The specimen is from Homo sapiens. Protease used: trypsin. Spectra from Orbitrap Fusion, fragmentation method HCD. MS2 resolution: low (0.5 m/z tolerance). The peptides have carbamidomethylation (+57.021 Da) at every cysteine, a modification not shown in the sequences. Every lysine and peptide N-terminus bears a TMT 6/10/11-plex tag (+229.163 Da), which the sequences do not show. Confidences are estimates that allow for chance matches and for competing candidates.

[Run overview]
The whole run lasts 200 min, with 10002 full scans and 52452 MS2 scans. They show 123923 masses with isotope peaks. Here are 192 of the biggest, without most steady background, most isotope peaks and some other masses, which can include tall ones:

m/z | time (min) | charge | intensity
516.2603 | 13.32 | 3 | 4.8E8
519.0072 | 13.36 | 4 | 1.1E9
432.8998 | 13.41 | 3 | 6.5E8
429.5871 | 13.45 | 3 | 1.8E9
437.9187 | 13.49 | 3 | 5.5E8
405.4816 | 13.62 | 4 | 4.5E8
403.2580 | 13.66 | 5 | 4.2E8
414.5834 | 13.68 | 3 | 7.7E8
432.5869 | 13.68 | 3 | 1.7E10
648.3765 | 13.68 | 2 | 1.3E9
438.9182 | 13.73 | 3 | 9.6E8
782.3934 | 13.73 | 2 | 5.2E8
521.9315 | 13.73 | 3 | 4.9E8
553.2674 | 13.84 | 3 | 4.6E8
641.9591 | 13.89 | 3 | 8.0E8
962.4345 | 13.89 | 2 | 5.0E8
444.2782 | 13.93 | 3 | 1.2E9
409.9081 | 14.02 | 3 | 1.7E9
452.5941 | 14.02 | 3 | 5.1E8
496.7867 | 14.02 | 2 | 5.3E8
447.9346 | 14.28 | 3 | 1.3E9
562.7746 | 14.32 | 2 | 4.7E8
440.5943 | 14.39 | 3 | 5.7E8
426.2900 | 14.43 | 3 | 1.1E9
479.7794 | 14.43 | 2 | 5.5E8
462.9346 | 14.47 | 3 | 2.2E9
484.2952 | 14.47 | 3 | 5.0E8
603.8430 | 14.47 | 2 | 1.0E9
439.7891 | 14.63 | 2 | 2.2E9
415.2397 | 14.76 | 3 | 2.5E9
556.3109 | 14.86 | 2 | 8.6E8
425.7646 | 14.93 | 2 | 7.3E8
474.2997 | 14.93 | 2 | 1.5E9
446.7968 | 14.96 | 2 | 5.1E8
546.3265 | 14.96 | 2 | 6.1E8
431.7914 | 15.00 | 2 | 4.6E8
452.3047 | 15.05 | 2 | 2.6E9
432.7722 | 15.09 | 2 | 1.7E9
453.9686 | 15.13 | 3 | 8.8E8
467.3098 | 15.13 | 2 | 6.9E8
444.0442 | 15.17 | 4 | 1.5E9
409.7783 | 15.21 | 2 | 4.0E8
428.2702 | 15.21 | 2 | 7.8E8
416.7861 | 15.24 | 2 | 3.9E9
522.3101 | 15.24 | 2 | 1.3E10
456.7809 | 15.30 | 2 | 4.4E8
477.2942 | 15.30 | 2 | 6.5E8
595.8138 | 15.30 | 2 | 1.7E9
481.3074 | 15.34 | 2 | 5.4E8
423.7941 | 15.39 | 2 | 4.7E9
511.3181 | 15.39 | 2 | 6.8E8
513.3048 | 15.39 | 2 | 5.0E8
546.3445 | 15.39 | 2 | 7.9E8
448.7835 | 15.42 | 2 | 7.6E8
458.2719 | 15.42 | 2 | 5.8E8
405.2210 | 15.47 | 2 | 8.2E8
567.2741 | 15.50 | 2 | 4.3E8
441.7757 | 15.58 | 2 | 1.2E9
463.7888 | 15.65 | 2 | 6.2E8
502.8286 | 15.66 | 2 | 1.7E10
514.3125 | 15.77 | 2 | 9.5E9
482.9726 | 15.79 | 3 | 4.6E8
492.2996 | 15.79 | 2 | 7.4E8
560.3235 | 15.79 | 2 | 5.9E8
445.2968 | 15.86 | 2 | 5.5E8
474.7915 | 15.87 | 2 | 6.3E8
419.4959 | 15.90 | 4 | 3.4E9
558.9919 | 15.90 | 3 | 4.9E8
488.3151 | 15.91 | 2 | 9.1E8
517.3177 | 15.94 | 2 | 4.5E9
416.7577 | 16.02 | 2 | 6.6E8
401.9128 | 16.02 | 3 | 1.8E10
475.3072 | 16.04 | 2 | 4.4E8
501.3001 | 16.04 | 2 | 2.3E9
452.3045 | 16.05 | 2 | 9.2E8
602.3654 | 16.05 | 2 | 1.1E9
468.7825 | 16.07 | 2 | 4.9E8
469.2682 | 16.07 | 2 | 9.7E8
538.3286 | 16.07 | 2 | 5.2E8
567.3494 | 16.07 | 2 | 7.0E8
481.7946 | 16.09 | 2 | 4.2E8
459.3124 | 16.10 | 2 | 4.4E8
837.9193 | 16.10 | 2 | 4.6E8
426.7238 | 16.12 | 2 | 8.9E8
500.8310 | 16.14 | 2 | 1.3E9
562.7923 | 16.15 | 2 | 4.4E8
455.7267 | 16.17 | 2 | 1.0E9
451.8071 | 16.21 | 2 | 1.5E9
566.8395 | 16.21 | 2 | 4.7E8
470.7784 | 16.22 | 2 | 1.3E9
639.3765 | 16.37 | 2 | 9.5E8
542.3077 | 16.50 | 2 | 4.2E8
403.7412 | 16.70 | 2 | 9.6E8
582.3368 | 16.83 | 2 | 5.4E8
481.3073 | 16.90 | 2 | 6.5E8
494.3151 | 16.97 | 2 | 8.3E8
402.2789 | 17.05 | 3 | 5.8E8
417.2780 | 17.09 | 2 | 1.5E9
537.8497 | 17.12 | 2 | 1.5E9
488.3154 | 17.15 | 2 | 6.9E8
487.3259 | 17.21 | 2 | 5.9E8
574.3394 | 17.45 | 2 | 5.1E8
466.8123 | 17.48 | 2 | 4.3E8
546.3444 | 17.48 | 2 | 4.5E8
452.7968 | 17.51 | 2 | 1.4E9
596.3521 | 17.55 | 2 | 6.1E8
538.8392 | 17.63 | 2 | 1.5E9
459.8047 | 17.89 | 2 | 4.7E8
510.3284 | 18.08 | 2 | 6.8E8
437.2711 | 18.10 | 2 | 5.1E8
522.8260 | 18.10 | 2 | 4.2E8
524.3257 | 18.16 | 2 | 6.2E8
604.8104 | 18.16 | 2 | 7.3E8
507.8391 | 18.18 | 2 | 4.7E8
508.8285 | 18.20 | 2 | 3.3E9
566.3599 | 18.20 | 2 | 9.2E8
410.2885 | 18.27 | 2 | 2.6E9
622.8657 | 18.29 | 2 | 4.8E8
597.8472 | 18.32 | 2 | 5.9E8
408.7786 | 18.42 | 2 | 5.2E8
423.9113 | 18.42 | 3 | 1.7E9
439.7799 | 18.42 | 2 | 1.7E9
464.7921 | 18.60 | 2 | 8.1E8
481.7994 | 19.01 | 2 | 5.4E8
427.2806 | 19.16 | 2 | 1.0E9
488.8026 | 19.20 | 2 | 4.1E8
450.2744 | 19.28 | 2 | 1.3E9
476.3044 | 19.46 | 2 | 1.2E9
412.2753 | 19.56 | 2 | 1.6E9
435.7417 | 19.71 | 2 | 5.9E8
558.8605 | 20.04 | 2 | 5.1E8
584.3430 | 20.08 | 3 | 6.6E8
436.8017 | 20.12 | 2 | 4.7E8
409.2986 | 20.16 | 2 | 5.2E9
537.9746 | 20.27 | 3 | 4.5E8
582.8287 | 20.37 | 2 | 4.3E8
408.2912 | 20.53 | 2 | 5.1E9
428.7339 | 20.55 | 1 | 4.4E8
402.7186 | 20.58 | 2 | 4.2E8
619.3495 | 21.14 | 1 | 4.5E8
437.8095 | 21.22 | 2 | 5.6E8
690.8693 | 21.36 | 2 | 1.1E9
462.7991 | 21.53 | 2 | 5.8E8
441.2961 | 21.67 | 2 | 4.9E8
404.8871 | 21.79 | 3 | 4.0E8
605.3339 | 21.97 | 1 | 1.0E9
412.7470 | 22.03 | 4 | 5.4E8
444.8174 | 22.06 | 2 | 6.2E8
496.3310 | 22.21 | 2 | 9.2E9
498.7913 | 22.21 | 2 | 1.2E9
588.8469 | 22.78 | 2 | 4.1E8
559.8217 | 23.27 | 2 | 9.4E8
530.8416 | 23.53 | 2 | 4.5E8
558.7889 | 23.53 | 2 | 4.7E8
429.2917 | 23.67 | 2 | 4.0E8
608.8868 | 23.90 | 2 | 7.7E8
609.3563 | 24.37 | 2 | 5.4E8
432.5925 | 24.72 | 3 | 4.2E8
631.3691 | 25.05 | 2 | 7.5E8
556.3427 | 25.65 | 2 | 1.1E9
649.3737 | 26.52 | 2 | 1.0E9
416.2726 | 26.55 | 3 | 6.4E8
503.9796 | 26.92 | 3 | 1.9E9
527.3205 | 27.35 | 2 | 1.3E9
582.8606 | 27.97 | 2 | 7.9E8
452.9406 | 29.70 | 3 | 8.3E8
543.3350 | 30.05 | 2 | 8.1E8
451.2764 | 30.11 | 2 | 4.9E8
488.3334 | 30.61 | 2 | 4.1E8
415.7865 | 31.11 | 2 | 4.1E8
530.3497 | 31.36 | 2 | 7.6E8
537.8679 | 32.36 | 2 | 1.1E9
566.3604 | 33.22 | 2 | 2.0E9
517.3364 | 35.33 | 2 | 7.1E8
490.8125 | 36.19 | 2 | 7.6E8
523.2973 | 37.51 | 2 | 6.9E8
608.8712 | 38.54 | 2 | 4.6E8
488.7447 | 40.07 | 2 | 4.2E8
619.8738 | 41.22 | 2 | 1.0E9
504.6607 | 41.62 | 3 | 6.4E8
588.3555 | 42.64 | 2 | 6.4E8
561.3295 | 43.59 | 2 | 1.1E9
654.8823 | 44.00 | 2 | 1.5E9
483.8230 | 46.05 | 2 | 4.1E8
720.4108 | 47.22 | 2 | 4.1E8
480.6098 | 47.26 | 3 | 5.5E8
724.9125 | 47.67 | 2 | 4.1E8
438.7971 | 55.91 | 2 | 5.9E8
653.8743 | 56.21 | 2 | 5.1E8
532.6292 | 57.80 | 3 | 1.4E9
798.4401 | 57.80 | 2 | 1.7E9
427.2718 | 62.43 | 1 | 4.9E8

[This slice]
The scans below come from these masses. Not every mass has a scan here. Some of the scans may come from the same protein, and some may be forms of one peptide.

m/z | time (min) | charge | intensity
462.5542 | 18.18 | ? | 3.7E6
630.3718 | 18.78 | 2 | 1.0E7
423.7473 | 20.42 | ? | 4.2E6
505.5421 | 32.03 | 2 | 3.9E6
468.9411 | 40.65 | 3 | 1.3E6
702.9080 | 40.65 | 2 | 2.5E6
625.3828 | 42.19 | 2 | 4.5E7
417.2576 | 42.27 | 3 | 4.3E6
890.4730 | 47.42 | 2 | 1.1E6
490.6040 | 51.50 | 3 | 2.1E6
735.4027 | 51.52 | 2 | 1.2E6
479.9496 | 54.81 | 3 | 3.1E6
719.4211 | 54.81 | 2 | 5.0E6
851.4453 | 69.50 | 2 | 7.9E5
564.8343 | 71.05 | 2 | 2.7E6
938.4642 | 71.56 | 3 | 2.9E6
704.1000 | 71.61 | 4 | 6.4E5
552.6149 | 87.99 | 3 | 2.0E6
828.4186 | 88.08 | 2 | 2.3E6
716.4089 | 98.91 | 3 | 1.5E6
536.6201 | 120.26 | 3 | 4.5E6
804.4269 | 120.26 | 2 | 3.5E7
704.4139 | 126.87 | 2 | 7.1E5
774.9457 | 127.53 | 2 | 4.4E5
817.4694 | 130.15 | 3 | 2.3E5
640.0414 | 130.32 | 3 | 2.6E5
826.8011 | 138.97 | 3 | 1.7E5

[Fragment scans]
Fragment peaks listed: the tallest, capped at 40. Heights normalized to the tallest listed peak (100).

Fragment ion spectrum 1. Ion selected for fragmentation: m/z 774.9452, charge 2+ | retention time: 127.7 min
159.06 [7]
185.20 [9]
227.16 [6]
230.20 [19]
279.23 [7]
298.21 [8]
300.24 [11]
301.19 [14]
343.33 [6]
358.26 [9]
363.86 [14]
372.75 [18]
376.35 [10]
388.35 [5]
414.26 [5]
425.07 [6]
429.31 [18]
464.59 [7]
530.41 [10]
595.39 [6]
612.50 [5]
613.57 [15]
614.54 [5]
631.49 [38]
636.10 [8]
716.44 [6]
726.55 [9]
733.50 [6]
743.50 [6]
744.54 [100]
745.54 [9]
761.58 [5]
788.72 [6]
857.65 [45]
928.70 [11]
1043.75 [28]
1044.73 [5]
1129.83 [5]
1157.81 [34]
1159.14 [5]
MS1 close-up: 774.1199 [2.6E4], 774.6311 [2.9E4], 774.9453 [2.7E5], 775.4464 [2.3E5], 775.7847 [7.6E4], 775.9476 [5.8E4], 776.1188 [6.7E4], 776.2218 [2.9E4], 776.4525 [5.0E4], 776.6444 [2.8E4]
Labelled peaks:
279.23	y2
358.26	b1
429.31	b2
530.41	b3
631.49	b4
744.54	b5
857.65	b6
928.70	b7
1043.75	b8
1157.81	b9
613.57	b4-H2O
726.55	b5-H2O
716.44	a5
1129.83	a9
745.54	b5 M+1
1044.73	b8 M+1
Suggested sequence: QATTIIADNIIF
Confidence: almost certain
From: Single-stranded DNA-binding protein, mitochondrial (SSBP1, Q04837)

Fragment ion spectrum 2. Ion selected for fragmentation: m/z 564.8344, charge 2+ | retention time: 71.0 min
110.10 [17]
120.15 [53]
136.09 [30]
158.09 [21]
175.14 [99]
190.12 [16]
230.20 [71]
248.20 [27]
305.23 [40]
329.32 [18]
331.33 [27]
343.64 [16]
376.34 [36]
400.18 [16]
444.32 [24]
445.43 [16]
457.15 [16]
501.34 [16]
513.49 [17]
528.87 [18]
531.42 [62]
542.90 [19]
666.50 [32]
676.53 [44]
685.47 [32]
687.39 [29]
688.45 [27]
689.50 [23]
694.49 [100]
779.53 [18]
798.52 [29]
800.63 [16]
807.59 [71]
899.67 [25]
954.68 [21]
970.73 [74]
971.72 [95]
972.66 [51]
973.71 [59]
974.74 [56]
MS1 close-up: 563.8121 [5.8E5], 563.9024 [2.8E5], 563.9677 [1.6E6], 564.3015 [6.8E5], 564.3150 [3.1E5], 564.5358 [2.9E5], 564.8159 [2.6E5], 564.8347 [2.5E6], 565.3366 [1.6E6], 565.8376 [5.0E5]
Labelled peaks:
175.14	y1
685.47	y5
798.52	y6
331.33	b1
444.32	b2
531.42	b3
694.49	b4
807.59	b5
954.68	b6
158.09	y1-NH3
305.23	y2-NH3
513.49	b3-H2O
779.53	a5
120.15	immonium F
136.09	immonium Y
Suggested sequence: TLSYLFR
Confidence: almost certain
From: NADH dehydrogenase [ubiquinone] iron-sulfur protein 8, mitochondrial (NDUFS8, O00217)

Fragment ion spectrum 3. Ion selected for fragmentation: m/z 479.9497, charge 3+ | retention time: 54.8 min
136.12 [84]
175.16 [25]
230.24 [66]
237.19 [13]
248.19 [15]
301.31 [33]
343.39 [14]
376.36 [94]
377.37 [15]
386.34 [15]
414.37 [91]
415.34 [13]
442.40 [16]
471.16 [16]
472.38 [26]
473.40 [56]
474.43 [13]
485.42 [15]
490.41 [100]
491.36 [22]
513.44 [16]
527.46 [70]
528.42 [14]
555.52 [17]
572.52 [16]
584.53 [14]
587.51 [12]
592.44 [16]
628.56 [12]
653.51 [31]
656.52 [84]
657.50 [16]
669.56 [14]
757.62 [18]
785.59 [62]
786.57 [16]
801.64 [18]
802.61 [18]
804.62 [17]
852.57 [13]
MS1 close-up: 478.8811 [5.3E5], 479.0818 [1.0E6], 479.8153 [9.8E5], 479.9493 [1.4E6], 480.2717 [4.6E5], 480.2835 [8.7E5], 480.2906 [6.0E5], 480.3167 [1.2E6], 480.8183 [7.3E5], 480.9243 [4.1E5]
Labelled peaks:
376.36	y1
490.41	y2
653.51	y3
301.31	b1
414.37	b2
527.46	b3
656.52	b4
785.59	b5
472.38	y2-H2O
386.34	a2
136.12	immonium Y
377.37	y1 M+1
415.34	b2 M+1
491.36	y2 M+1
528.42	b3 M+1
657.50	b4 M+1
786.57	b5 M+1
Suggested sequence: ALLEEYNK
Confidence: highly likely
From: Dynactin subunit 3 (DCTN3, O75935)

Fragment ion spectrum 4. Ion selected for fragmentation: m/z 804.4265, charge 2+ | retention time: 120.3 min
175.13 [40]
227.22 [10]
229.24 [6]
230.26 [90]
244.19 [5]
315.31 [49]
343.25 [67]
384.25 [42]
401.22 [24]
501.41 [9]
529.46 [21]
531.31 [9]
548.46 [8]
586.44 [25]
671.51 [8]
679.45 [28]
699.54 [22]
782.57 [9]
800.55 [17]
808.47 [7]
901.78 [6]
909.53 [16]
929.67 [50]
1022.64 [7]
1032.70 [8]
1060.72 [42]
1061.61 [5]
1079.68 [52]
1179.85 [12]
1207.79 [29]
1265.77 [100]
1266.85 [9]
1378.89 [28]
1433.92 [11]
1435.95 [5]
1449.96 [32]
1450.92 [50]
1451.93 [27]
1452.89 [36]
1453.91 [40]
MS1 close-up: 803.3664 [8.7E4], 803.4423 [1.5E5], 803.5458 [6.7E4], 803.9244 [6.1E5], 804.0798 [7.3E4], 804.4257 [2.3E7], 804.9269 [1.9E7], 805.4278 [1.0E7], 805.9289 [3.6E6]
Labelled peaks:
175.13	y1
401.22	y3
548.46	y4
679.45	y5
808.47	y6
909.53	y7
1022.64	y8
1079.68	y9
1265.77	y10
343.25	b1
529.46	b2
586.44	b3
699.54	b4
800.55	b5
929.67	b6
1060.72	b7
1207.79	b8
1433.92	b10
782.57	b5-H2O
315.31	a1
501.41	a2
671.51	a4
901.78	a6
1032.70	a7
1179.85	a8
531.31	y4-NH3 or y9-H2O^2+
1266.85	y10 M+1
Suggested sequence: LWGLTEMFPER
Confidence: almost certain
From: Mitochondrial import receptor subunit TOM22 homolog (TOMM22, Q9NS69)

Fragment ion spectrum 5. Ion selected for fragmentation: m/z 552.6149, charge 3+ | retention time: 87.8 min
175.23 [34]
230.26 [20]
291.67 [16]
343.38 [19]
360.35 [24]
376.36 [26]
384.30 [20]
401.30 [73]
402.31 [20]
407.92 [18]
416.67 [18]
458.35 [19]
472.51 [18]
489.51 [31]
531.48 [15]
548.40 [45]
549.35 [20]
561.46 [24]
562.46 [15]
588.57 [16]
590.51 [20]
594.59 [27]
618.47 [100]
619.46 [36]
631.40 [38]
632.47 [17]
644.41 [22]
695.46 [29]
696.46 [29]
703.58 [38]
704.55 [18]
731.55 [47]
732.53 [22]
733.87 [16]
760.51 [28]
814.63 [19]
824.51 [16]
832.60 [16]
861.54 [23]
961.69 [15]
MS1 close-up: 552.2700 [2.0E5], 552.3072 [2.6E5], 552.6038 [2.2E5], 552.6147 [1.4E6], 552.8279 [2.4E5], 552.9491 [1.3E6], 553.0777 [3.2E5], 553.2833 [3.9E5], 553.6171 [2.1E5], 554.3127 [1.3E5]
Against scan 4, this peptide measures about 47.98 Da heavier. Recurring here: that scan's b1, y1, y3 and y4.
Labelled peaks:
175.23	y1
401.30	y3
548.40	y4
695.46	y5
824.51	y6
343.38	b1
561.46	b2
618.47	b3
731.55	b4
832.60	b5
961.69	b6
384.30	y3-NH3
407.92	b5-H2O^2+
472.51	b6-H2O^2+
590.51	a3
703.58	a4
402.31	y3 M+1
549.35	y4 M+1
619.46	b3 M+1
732.53	b4 M+1
Suggested sequence: LW(diox)GLTEM(ox)FPER
Confidence: highly likely
From: Mitochondrial import receptor subunit TOM22 homolog (TOMM22, Q9NS69)

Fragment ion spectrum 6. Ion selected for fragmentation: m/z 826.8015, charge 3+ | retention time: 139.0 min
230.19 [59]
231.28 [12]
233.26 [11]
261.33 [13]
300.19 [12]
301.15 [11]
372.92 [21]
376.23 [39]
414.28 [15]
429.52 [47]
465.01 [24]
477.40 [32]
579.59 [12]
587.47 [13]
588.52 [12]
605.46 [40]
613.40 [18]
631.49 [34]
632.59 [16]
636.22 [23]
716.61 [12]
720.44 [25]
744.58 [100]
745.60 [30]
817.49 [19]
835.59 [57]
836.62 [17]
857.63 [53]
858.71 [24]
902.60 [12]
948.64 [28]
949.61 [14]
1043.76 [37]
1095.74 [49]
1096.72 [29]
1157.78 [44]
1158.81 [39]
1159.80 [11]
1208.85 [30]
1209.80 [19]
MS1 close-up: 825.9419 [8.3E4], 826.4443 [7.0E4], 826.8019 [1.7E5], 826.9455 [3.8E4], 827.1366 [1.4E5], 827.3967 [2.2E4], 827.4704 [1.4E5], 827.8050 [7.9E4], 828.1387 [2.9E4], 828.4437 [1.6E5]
Relative to scan 1, this peptide measures about 929.51 Da heavier. Recurring here: scan 1's b4, b5, b6, b8 and b9. Moved by the same mass: that scan's y2 to 1208.85 (y8 here).
Labelled peaks:
376.23	y1
477.40	y2
605.46	y3
720.44	y4
835.59	y5
948.64	y6
1095.74	y7
1208.85	y8
631.49	b4
744.58	b5
372.92	b5^2+
857.63	b6
465.01	b7^2+
1043.76	b8
1157.78	b9
579.59	b9^2+
636.22	b10^2+
587.47	y3-H2O
817.49	y5-H2O
613.40	b4-H2O
716.61	a5
429.52	b2 or b6^2+
632.59	b4 M+1
745.60	b5 M+1
836.62	y5 M+1
858.71	b6 M+1
949.61	y6 M+1
1096.72	y7 M+1
1158.81	b9 M+1
1209.80	y8 M+1
Suggested sequence: QATTIIADNIIFLS(fo)DQTK
Confidence: highly likely
From: Single-stranded DNA-binding protein, mitochondrial (SSBP1, Q04837)

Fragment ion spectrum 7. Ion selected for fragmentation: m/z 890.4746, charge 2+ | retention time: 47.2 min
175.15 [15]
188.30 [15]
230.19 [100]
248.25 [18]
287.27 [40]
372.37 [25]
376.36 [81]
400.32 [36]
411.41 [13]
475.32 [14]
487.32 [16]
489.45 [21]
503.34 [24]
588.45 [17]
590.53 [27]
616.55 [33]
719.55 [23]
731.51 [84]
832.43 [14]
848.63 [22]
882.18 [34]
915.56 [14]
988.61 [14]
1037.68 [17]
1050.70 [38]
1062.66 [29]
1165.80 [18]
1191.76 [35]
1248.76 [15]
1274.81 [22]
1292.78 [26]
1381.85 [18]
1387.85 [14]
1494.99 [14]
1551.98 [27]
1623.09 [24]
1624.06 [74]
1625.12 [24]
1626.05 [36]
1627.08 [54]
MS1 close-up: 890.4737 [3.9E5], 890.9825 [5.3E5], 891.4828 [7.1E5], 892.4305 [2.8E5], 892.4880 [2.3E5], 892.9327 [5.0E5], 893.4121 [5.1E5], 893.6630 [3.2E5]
Labelled peaks:
175.15	y1
287.27	b1
503.34	b3
616.55	b4
411.41	y4-NH3
988.61	b8-NH3
588.45	a4
475.32	a3 or y9^2+
Suggested sequence: GSEIQSSSALYPVGR
Confidence: highly likely
From: Histone-lysine N-methyltransferase 2A (KMT2A, Q03164)

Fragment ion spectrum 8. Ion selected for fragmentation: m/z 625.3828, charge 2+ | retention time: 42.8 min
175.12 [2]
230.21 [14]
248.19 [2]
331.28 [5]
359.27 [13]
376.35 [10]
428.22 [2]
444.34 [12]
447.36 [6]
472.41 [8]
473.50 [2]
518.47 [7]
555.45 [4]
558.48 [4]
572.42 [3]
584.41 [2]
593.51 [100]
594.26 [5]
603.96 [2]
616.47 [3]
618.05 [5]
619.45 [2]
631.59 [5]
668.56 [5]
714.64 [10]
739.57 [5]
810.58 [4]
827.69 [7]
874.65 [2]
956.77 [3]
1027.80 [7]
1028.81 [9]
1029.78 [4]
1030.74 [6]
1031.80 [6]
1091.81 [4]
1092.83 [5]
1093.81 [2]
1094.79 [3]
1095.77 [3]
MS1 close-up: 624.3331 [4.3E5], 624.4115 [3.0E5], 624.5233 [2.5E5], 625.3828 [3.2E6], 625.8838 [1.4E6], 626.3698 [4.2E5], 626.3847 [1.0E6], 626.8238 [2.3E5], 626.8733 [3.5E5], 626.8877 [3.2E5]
Labelled peaks:
376.35	y1
447.36	y2
518.47	y3
631.59	y4
359.27	b1
472.41	b2
619.45	b3
714.64	b4-H2O
331.28	a1
444.34	a2
616.47	precursor-H2O^2+
473.50	b2 M+1
Suggested sequence: EIM(ox)LAAK
Confidence: almost certain
From: Cytochrome c oxidase subunit 5B, mitochondrial (COX5B, P10606)

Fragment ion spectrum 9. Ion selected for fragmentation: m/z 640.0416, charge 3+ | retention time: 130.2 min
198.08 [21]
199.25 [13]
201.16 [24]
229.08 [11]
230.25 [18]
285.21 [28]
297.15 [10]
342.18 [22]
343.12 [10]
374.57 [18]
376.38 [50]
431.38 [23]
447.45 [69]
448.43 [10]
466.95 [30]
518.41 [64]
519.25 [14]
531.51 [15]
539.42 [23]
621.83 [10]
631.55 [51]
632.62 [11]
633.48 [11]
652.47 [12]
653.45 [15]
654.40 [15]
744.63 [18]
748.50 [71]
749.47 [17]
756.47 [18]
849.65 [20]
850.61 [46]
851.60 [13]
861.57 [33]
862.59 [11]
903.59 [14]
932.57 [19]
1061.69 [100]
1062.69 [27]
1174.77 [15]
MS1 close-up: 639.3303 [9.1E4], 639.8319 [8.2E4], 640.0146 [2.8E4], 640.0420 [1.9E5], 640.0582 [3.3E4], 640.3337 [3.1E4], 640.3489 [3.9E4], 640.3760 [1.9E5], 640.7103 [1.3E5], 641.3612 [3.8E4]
Labelled peaks:
376.38	y1
447.45	y2
518.41	y3
631.55	y4
744.63	y5
748.50	b5
861.57	b6
431.38	b6^2+
932.57	b7
466.95	b7^2+
1061.69	b8
531.51	b8^2+
1174.77	b9
448.43	y2 M+1
519.25	y3 M+1
632.62	y4 M+1
749.47	b5 M+1
862.59	b6 M+1
1062.69	b8 M+1
Suggested sequence: SGCVDIAEILLAAK
Confidence: almost certain
From: Histone-lysine N-methyltransferase EHMT1 (EHMT1, Q9H9B1)

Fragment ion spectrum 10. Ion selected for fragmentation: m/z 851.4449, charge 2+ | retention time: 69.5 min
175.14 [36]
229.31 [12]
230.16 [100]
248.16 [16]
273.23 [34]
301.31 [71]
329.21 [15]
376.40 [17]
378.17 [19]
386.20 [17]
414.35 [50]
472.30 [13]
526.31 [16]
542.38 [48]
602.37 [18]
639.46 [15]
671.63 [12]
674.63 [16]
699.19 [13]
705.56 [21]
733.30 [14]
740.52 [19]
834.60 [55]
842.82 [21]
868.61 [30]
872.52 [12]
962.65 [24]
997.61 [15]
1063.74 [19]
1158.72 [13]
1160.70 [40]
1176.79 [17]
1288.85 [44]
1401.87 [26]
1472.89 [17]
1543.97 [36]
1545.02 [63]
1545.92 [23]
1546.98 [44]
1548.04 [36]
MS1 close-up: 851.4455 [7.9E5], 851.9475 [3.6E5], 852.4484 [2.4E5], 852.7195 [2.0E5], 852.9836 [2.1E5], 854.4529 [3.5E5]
Labelled peaks:
175.14	y1
526.31	y4
639.46	y5
740.52	y6
868.61	y7
997.61	y8
1160.70	y9
1288.85	y10
1401.87	y11
301.31	b1
414.35	b2
542.38	b3
705.56	b4
834.60	b5
962.65	b6
1063.74	b7
1176.79	b8
1158.72	b8-H2O
273.23	a1
842.82	precursor-H2O^2+
Suggested sequence: ALQYEQTLMYGR
Confidence: almost certain
From: Chloride channel protein 2 (CLCN2, P51788)

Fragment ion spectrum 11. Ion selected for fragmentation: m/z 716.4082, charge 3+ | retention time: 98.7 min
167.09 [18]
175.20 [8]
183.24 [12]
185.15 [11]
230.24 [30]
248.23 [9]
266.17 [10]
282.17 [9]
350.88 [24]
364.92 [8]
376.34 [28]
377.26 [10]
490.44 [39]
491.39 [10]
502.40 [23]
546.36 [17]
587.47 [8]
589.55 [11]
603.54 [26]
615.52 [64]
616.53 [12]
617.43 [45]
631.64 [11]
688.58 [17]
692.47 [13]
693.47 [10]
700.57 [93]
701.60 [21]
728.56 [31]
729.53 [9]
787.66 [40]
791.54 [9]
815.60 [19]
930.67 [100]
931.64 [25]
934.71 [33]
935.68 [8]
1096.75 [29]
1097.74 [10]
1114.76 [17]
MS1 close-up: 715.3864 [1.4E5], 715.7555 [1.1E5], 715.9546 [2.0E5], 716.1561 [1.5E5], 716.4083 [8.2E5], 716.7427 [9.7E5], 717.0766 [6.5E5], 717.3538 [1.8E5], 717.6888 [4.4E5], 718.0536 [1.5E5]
Labelled peaks:
376.34	y1
490.44	y2
603.54	y3
700.57	y4
350.88	y4^2+
787.66	y5
934.71	y6
502.40	b3
615.52	b4
728.56	b5
364.92	b5^2+
815.60	b6
930.67	b7
1114.76	b9
1096.75	b9-H2O
587.47	a4
377.26	y1 M+1
491.39	y2 M+1
616.53	b4 M+1
701.60	y4 M+1
729.53	b5 M+1
931.64	b7 M+1
935.68	y6 M+1
1097.74	b9-H2O M+1
Suggested sequence: NSAILSDPSVFSPLNK
Confidence: almost certain
From: Histone-lysine N-methyltransferase 2A (KMT2A, Q03164)

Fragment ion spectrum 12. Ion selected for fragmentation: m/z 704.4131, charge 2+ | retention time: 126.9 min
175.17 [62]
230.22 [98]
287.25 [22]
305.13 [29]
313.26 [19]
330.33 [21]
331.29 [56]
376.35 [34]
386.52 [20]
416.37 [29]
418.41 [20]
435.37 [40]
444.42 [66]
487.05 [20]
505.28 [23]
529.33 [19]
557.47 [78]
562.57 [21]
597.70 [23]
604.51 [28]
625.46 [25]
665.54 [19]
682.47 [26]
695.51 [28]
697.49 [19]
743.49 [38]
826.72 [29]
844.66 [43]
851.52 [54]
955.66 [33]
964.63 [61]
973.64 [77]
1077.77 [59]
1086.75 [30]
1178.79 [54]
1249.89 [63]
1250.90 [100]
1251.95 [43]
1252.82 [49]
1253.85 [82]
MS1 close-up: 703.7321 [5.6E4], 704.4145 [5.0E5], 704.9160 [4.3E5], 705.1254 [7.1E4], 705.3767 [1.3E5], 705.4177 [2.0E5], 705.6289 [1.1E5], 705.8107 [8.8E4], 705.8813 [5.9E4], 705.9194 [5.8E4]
Labelled peaks:
175.17	y1
435.37	y3
665.54	y5
851.52	y6
964.63	y7
1077.77	y8
331.29	b1
444.42	b2
557.47	b3
743.49	b4
844.66	b5
973.64	b6
1086.75	b7
418.41	y3-NH3
826.72	b5-H2O
955.66	b6-H2O
416.37	a2
529.33	a3
695.51	precursor-H2O^2+
Suggested sequence: TLLWTELFR
Confidence: almost certain
From: NADH dehydrogenase [ubiquinone] iron-sulfur protein 8, mitochondrial (NDUFS8, O00217)

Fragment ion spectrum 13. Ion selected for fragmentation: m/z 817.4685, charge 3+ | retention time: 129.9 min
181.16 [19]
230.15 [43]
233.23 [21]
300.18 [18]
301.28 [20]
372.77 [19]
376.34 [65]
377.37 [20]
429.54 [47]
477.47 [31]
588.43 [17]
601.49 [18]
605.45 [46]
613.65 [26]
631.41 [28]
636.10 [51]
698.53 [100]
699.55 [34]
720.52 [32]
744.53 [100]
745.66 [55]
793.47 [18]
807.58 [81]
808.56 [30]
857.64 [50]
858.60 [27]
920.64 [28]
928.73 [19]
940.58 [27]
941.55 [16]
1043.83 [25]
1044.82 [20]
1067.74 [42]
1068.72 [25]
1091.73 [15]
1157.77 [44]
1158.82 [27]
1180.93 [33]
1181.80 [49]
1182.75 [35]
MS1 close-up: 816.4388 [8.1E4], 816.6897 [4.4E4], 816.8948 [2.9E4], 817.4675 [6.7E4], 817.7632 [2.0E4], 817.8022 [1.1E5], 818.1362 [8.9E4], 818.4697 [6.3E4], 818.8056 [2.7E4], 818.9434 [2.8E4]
Relative to scan 6, this peptide measures about 28.00 Da lighter. Recurring here: scan 6's b6, b8, b9, b10^2+, y1, y2, y3 and y4. Moved by the same mass: scan 6's y5 to 807.58, y6 to 920.64, y7 to 1067.74, y8 to 1180.93.
Labelled peaks:
376.34	y1
477.47	y2
605.45	y3
720.52	y4
807.58	y5
920.64	y6
1067.74	y7
1180.93	y8
631.41	b4
744.53	b5
857.64	b6
928.73	b7
1043.83	b8
1157.77	b9
636.10	b10^2+
588.43	y3-NH3
429.54	b6^2+ or b2
377.37	y1 M+1
745.66	b5 M+1
808.56	y5 M+1
858.60	b6 M+1
1044.82	b8 M+1
1068.72	y7 M+1
1158.82	b9 M+1
Suggested sequence: QATTIIADNIIFLSDQTK
Confidence: almost certain
From: Single-stranded DNA-binding protein, mitochondrial (SSBP1, Q04837)

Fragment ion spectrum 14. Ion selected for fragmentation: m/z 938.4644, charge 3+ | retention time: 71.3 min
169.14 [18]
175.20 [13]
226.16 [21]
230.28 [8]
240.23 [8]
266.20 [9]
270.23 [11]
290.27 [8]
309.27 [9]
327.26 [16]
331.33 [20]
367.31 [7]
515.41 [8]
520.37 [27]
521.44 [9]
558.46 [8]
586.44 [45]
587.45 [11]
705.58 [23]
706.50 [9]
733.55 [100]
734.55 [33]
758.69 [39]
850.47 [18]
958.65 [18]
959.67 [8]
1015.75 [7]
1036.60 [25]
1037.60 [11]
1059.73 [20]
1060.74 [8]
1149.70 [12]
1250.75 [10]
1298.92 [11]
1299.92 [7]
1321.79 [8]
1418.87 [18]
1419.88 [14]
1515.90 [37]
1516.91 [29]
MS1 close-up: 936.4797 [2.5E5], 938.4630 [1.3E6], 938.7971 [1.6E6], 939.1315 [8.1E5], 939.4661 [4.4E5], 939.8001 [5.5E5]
Labelled peaks:
175.20	y1
290.27	y2
520.37	y4
850.47	y8
1036.60	y10
1149.70	y11
1250.75	y12
1321.79	y13
1418.87	y14
1515.90	y15
758.69	y15^2+
331.33	b1
515.41	b3
586.44	b4
733.55	b5
367.31	b5^2+
958.65	b7
1059.73	b8
1298.92	b11
558.46	a4
705.58	a5
521.44	y4 M+1
587.45	b4 M+1
734.55	b5 M+1
959.67	b7 M+1
1037.60	y10 M+1
1060.74	b8 M+1
1299.92	b11 M+1
1419.88	y14 M+1
1516.91	y15 M+1
Suggested sequence: TPSAFPQTPAAPPATLGEGSADTEDR
Confidence: almost certain
From: Histone-lysine N-methyltransferase EHMT1 (EHMT1, Q9H9B1)

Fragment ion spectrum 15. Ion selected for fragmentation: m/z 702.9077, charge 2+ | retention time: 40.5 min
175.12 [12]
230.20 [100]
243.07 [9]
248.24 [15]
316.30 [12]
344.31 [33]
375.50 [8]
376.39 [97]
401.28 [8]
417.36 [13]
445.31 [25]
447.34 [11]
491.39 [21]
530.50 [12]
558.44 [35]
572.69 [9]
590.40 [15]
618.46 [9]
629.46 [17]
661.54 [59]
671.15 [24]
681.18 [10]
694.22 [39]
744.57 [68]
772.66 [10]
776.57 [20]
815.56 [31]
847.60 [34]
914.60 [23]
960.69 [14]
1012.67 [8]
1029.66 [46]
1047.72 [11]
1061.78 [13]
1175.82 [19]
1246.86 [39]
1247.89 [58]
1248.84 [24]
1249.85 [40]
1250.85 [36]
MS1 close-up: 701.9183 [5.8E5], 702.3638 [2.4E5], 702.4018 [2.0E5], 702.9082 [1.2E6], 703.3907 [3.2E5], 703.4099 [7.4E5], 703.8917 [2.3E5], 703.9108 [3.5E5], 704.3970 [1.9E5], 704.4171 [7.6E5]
Labelled peaks:
376.39	y1
491.39	y2
590.40	y3
661.54	y4
776.57	y5
847.60	y6
960.69	y7
1061.78	y8
344.31	b1
445.31	b2
558.44	b3
629.46	b4
744.57	b5
815.56	b6
914.60	b7
1029.66	b8
1012.67	b8-NH3
316.30	a1
417.36	a2
530.50	a3
694.22	precursor-H2O^2+
Suggested sequence: NTLADAVDK
Confidence: almost certain
From: Transformation/transcription domain-associated protein (TRRAP, Q9Y4A5)

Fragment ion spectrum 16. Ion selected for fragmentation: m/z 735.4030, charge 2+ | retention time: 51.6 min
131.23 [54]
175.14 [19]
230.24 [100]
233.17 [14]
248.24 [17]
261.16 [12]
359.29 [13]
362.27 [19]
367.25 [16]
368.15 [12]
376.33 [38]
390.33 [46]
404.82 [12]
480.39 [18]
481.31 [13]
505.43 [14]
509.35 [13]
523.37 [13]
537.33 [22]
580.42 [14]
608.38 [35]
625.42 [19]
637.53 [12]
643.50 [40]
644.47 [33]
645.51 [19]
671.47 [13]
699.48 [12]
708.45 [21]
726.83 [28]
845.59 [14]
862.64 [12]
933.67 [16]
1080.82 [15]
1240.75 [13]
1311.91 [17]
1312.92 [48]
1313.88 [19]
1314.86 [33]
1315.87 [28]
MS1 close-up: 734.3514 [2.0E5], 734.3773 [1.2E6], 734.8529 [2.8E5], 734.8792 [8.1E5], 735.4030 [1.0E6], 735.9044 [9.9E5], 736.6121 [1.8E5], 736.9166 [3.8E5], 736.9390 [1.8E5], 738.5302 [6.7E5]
Labelled peaks:
376.33	y1
523.37	y2
637.53	y3
862.64	y5
933.67	y6
1080.82	y7
390.33	b1
537.33	b2
608.38	b3
359.29	y1-NH3
505.43	y2-H2O
845.59	y5-NH3
362.27	a1
509.35	a2
580.42	a3
708.45	a4
Suggested sequence: CFAQPNFK
Confidence: almost certain
From: Transformation/transcription domain-associated protein (TRRAP, Q9Y4A5)

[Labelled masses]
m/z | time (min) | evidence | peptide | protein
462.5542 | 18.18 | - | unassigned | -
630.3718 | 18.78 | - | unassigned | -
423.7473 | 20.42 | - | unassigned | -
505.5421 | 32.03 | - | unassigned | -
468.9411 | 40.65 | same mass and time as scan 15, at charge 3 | NTLADAVDK | TRRAP
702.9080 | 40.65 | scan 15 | NTLADAVDK | TRRAP
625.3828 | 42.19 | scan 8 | EIM(ox)LAAK | COX5B
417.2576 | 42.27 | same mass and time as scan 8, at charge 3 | EIM(ox)LAAK | COX5B
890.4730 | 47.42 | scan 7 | GSEIQSSSALYPVGR | KMT2A
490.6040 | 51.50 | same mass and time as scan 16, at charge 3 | CFAQPNFK | TRRAP
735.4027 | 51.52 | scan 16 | CFAQPNFK | TRRAP
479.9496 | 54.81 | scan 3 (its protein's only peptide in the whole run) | ALLEEYNK | DCTN3 (rests on one peptide)
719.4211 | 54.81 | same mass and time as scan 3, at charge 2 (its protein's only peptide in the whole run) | ALLEEYNK | DCTN3 (rests on one peptide)
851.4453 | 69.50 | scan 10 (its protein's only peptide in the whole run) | ALQYEQTLMYGR | CLCN2 (rests on one peptide)
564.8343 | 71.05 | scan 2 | TLSYLFR | NDUFS8
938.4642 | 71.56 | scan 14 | TPSAFPQTPAAPPATLGEGSADTEDR | EHMT1
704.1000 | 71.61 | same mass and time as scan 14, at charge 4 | TPSAFPQTPAAPPATLGEGSADTEDR | EHMT1
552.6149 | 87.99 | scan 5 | LW(diox)GLTEM(ox)FPER | TOMM22
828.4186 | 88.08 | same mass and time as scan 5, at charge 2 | LW(diox)GLTEM(ox)FPER | TOMM22
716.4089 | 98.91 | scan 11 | NSAILSDPSVFSPLNK | KMT2A
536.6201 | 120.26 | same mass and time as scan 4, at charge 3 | LWGLTEMFPER | TOMM22
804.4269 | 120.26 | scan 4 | LWGLTEMFPER | TOMM22
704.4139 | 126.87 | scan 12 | TLLWTELFR | NDUFS8
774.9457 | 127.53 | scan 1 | QATTIIADNIIF | SSBP1
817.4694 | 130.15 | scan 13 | QATTIIADNIIFLSDQTK | SSBP1
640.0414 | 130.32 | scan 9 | SGCVDIAEILLAAK | EHMT1
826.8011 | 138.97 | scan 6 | QATTIIADNIIFLS(fo)DQTK | SSBP1

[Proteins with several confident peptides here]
- Scans 1, 6 and 13: 2 peptides of Single-stranded DNA-binding protein, mitochondrial (SSBP1, Q04837). These scans cover residues 128-145 of its 148 residues.
- Scans 2 and 12: 2 peptides of NADH dehydrogenase [ubiquinone] iron-sulfur protein 8, mitochondrial (NDUFS8, O00217). These scans cover residues 58-66 and 71-77 of its 210 residues.
- Scans 7 and 11: 2 peptides of Histone-lysine N-methyltransferase 2A (KMT2A, Q03164). These scans cover residues 186-201 and 896-910 of its 3969 residues.
- Scans 9 and 14: 2 peptides of Histone-lysine N-methyltransferase EHMT1 (EHMT1, Q9H9B1). These scans cover residues 164-189 and 916-929 of its 1298 residues.
- Scans 15 and 16: 2 peptides of Transformation/transcription domain-associated protein (TRRAP, Q9Y4A5). These scans cover residues 3213-3221 and 3758-3765 of its 3859 residues.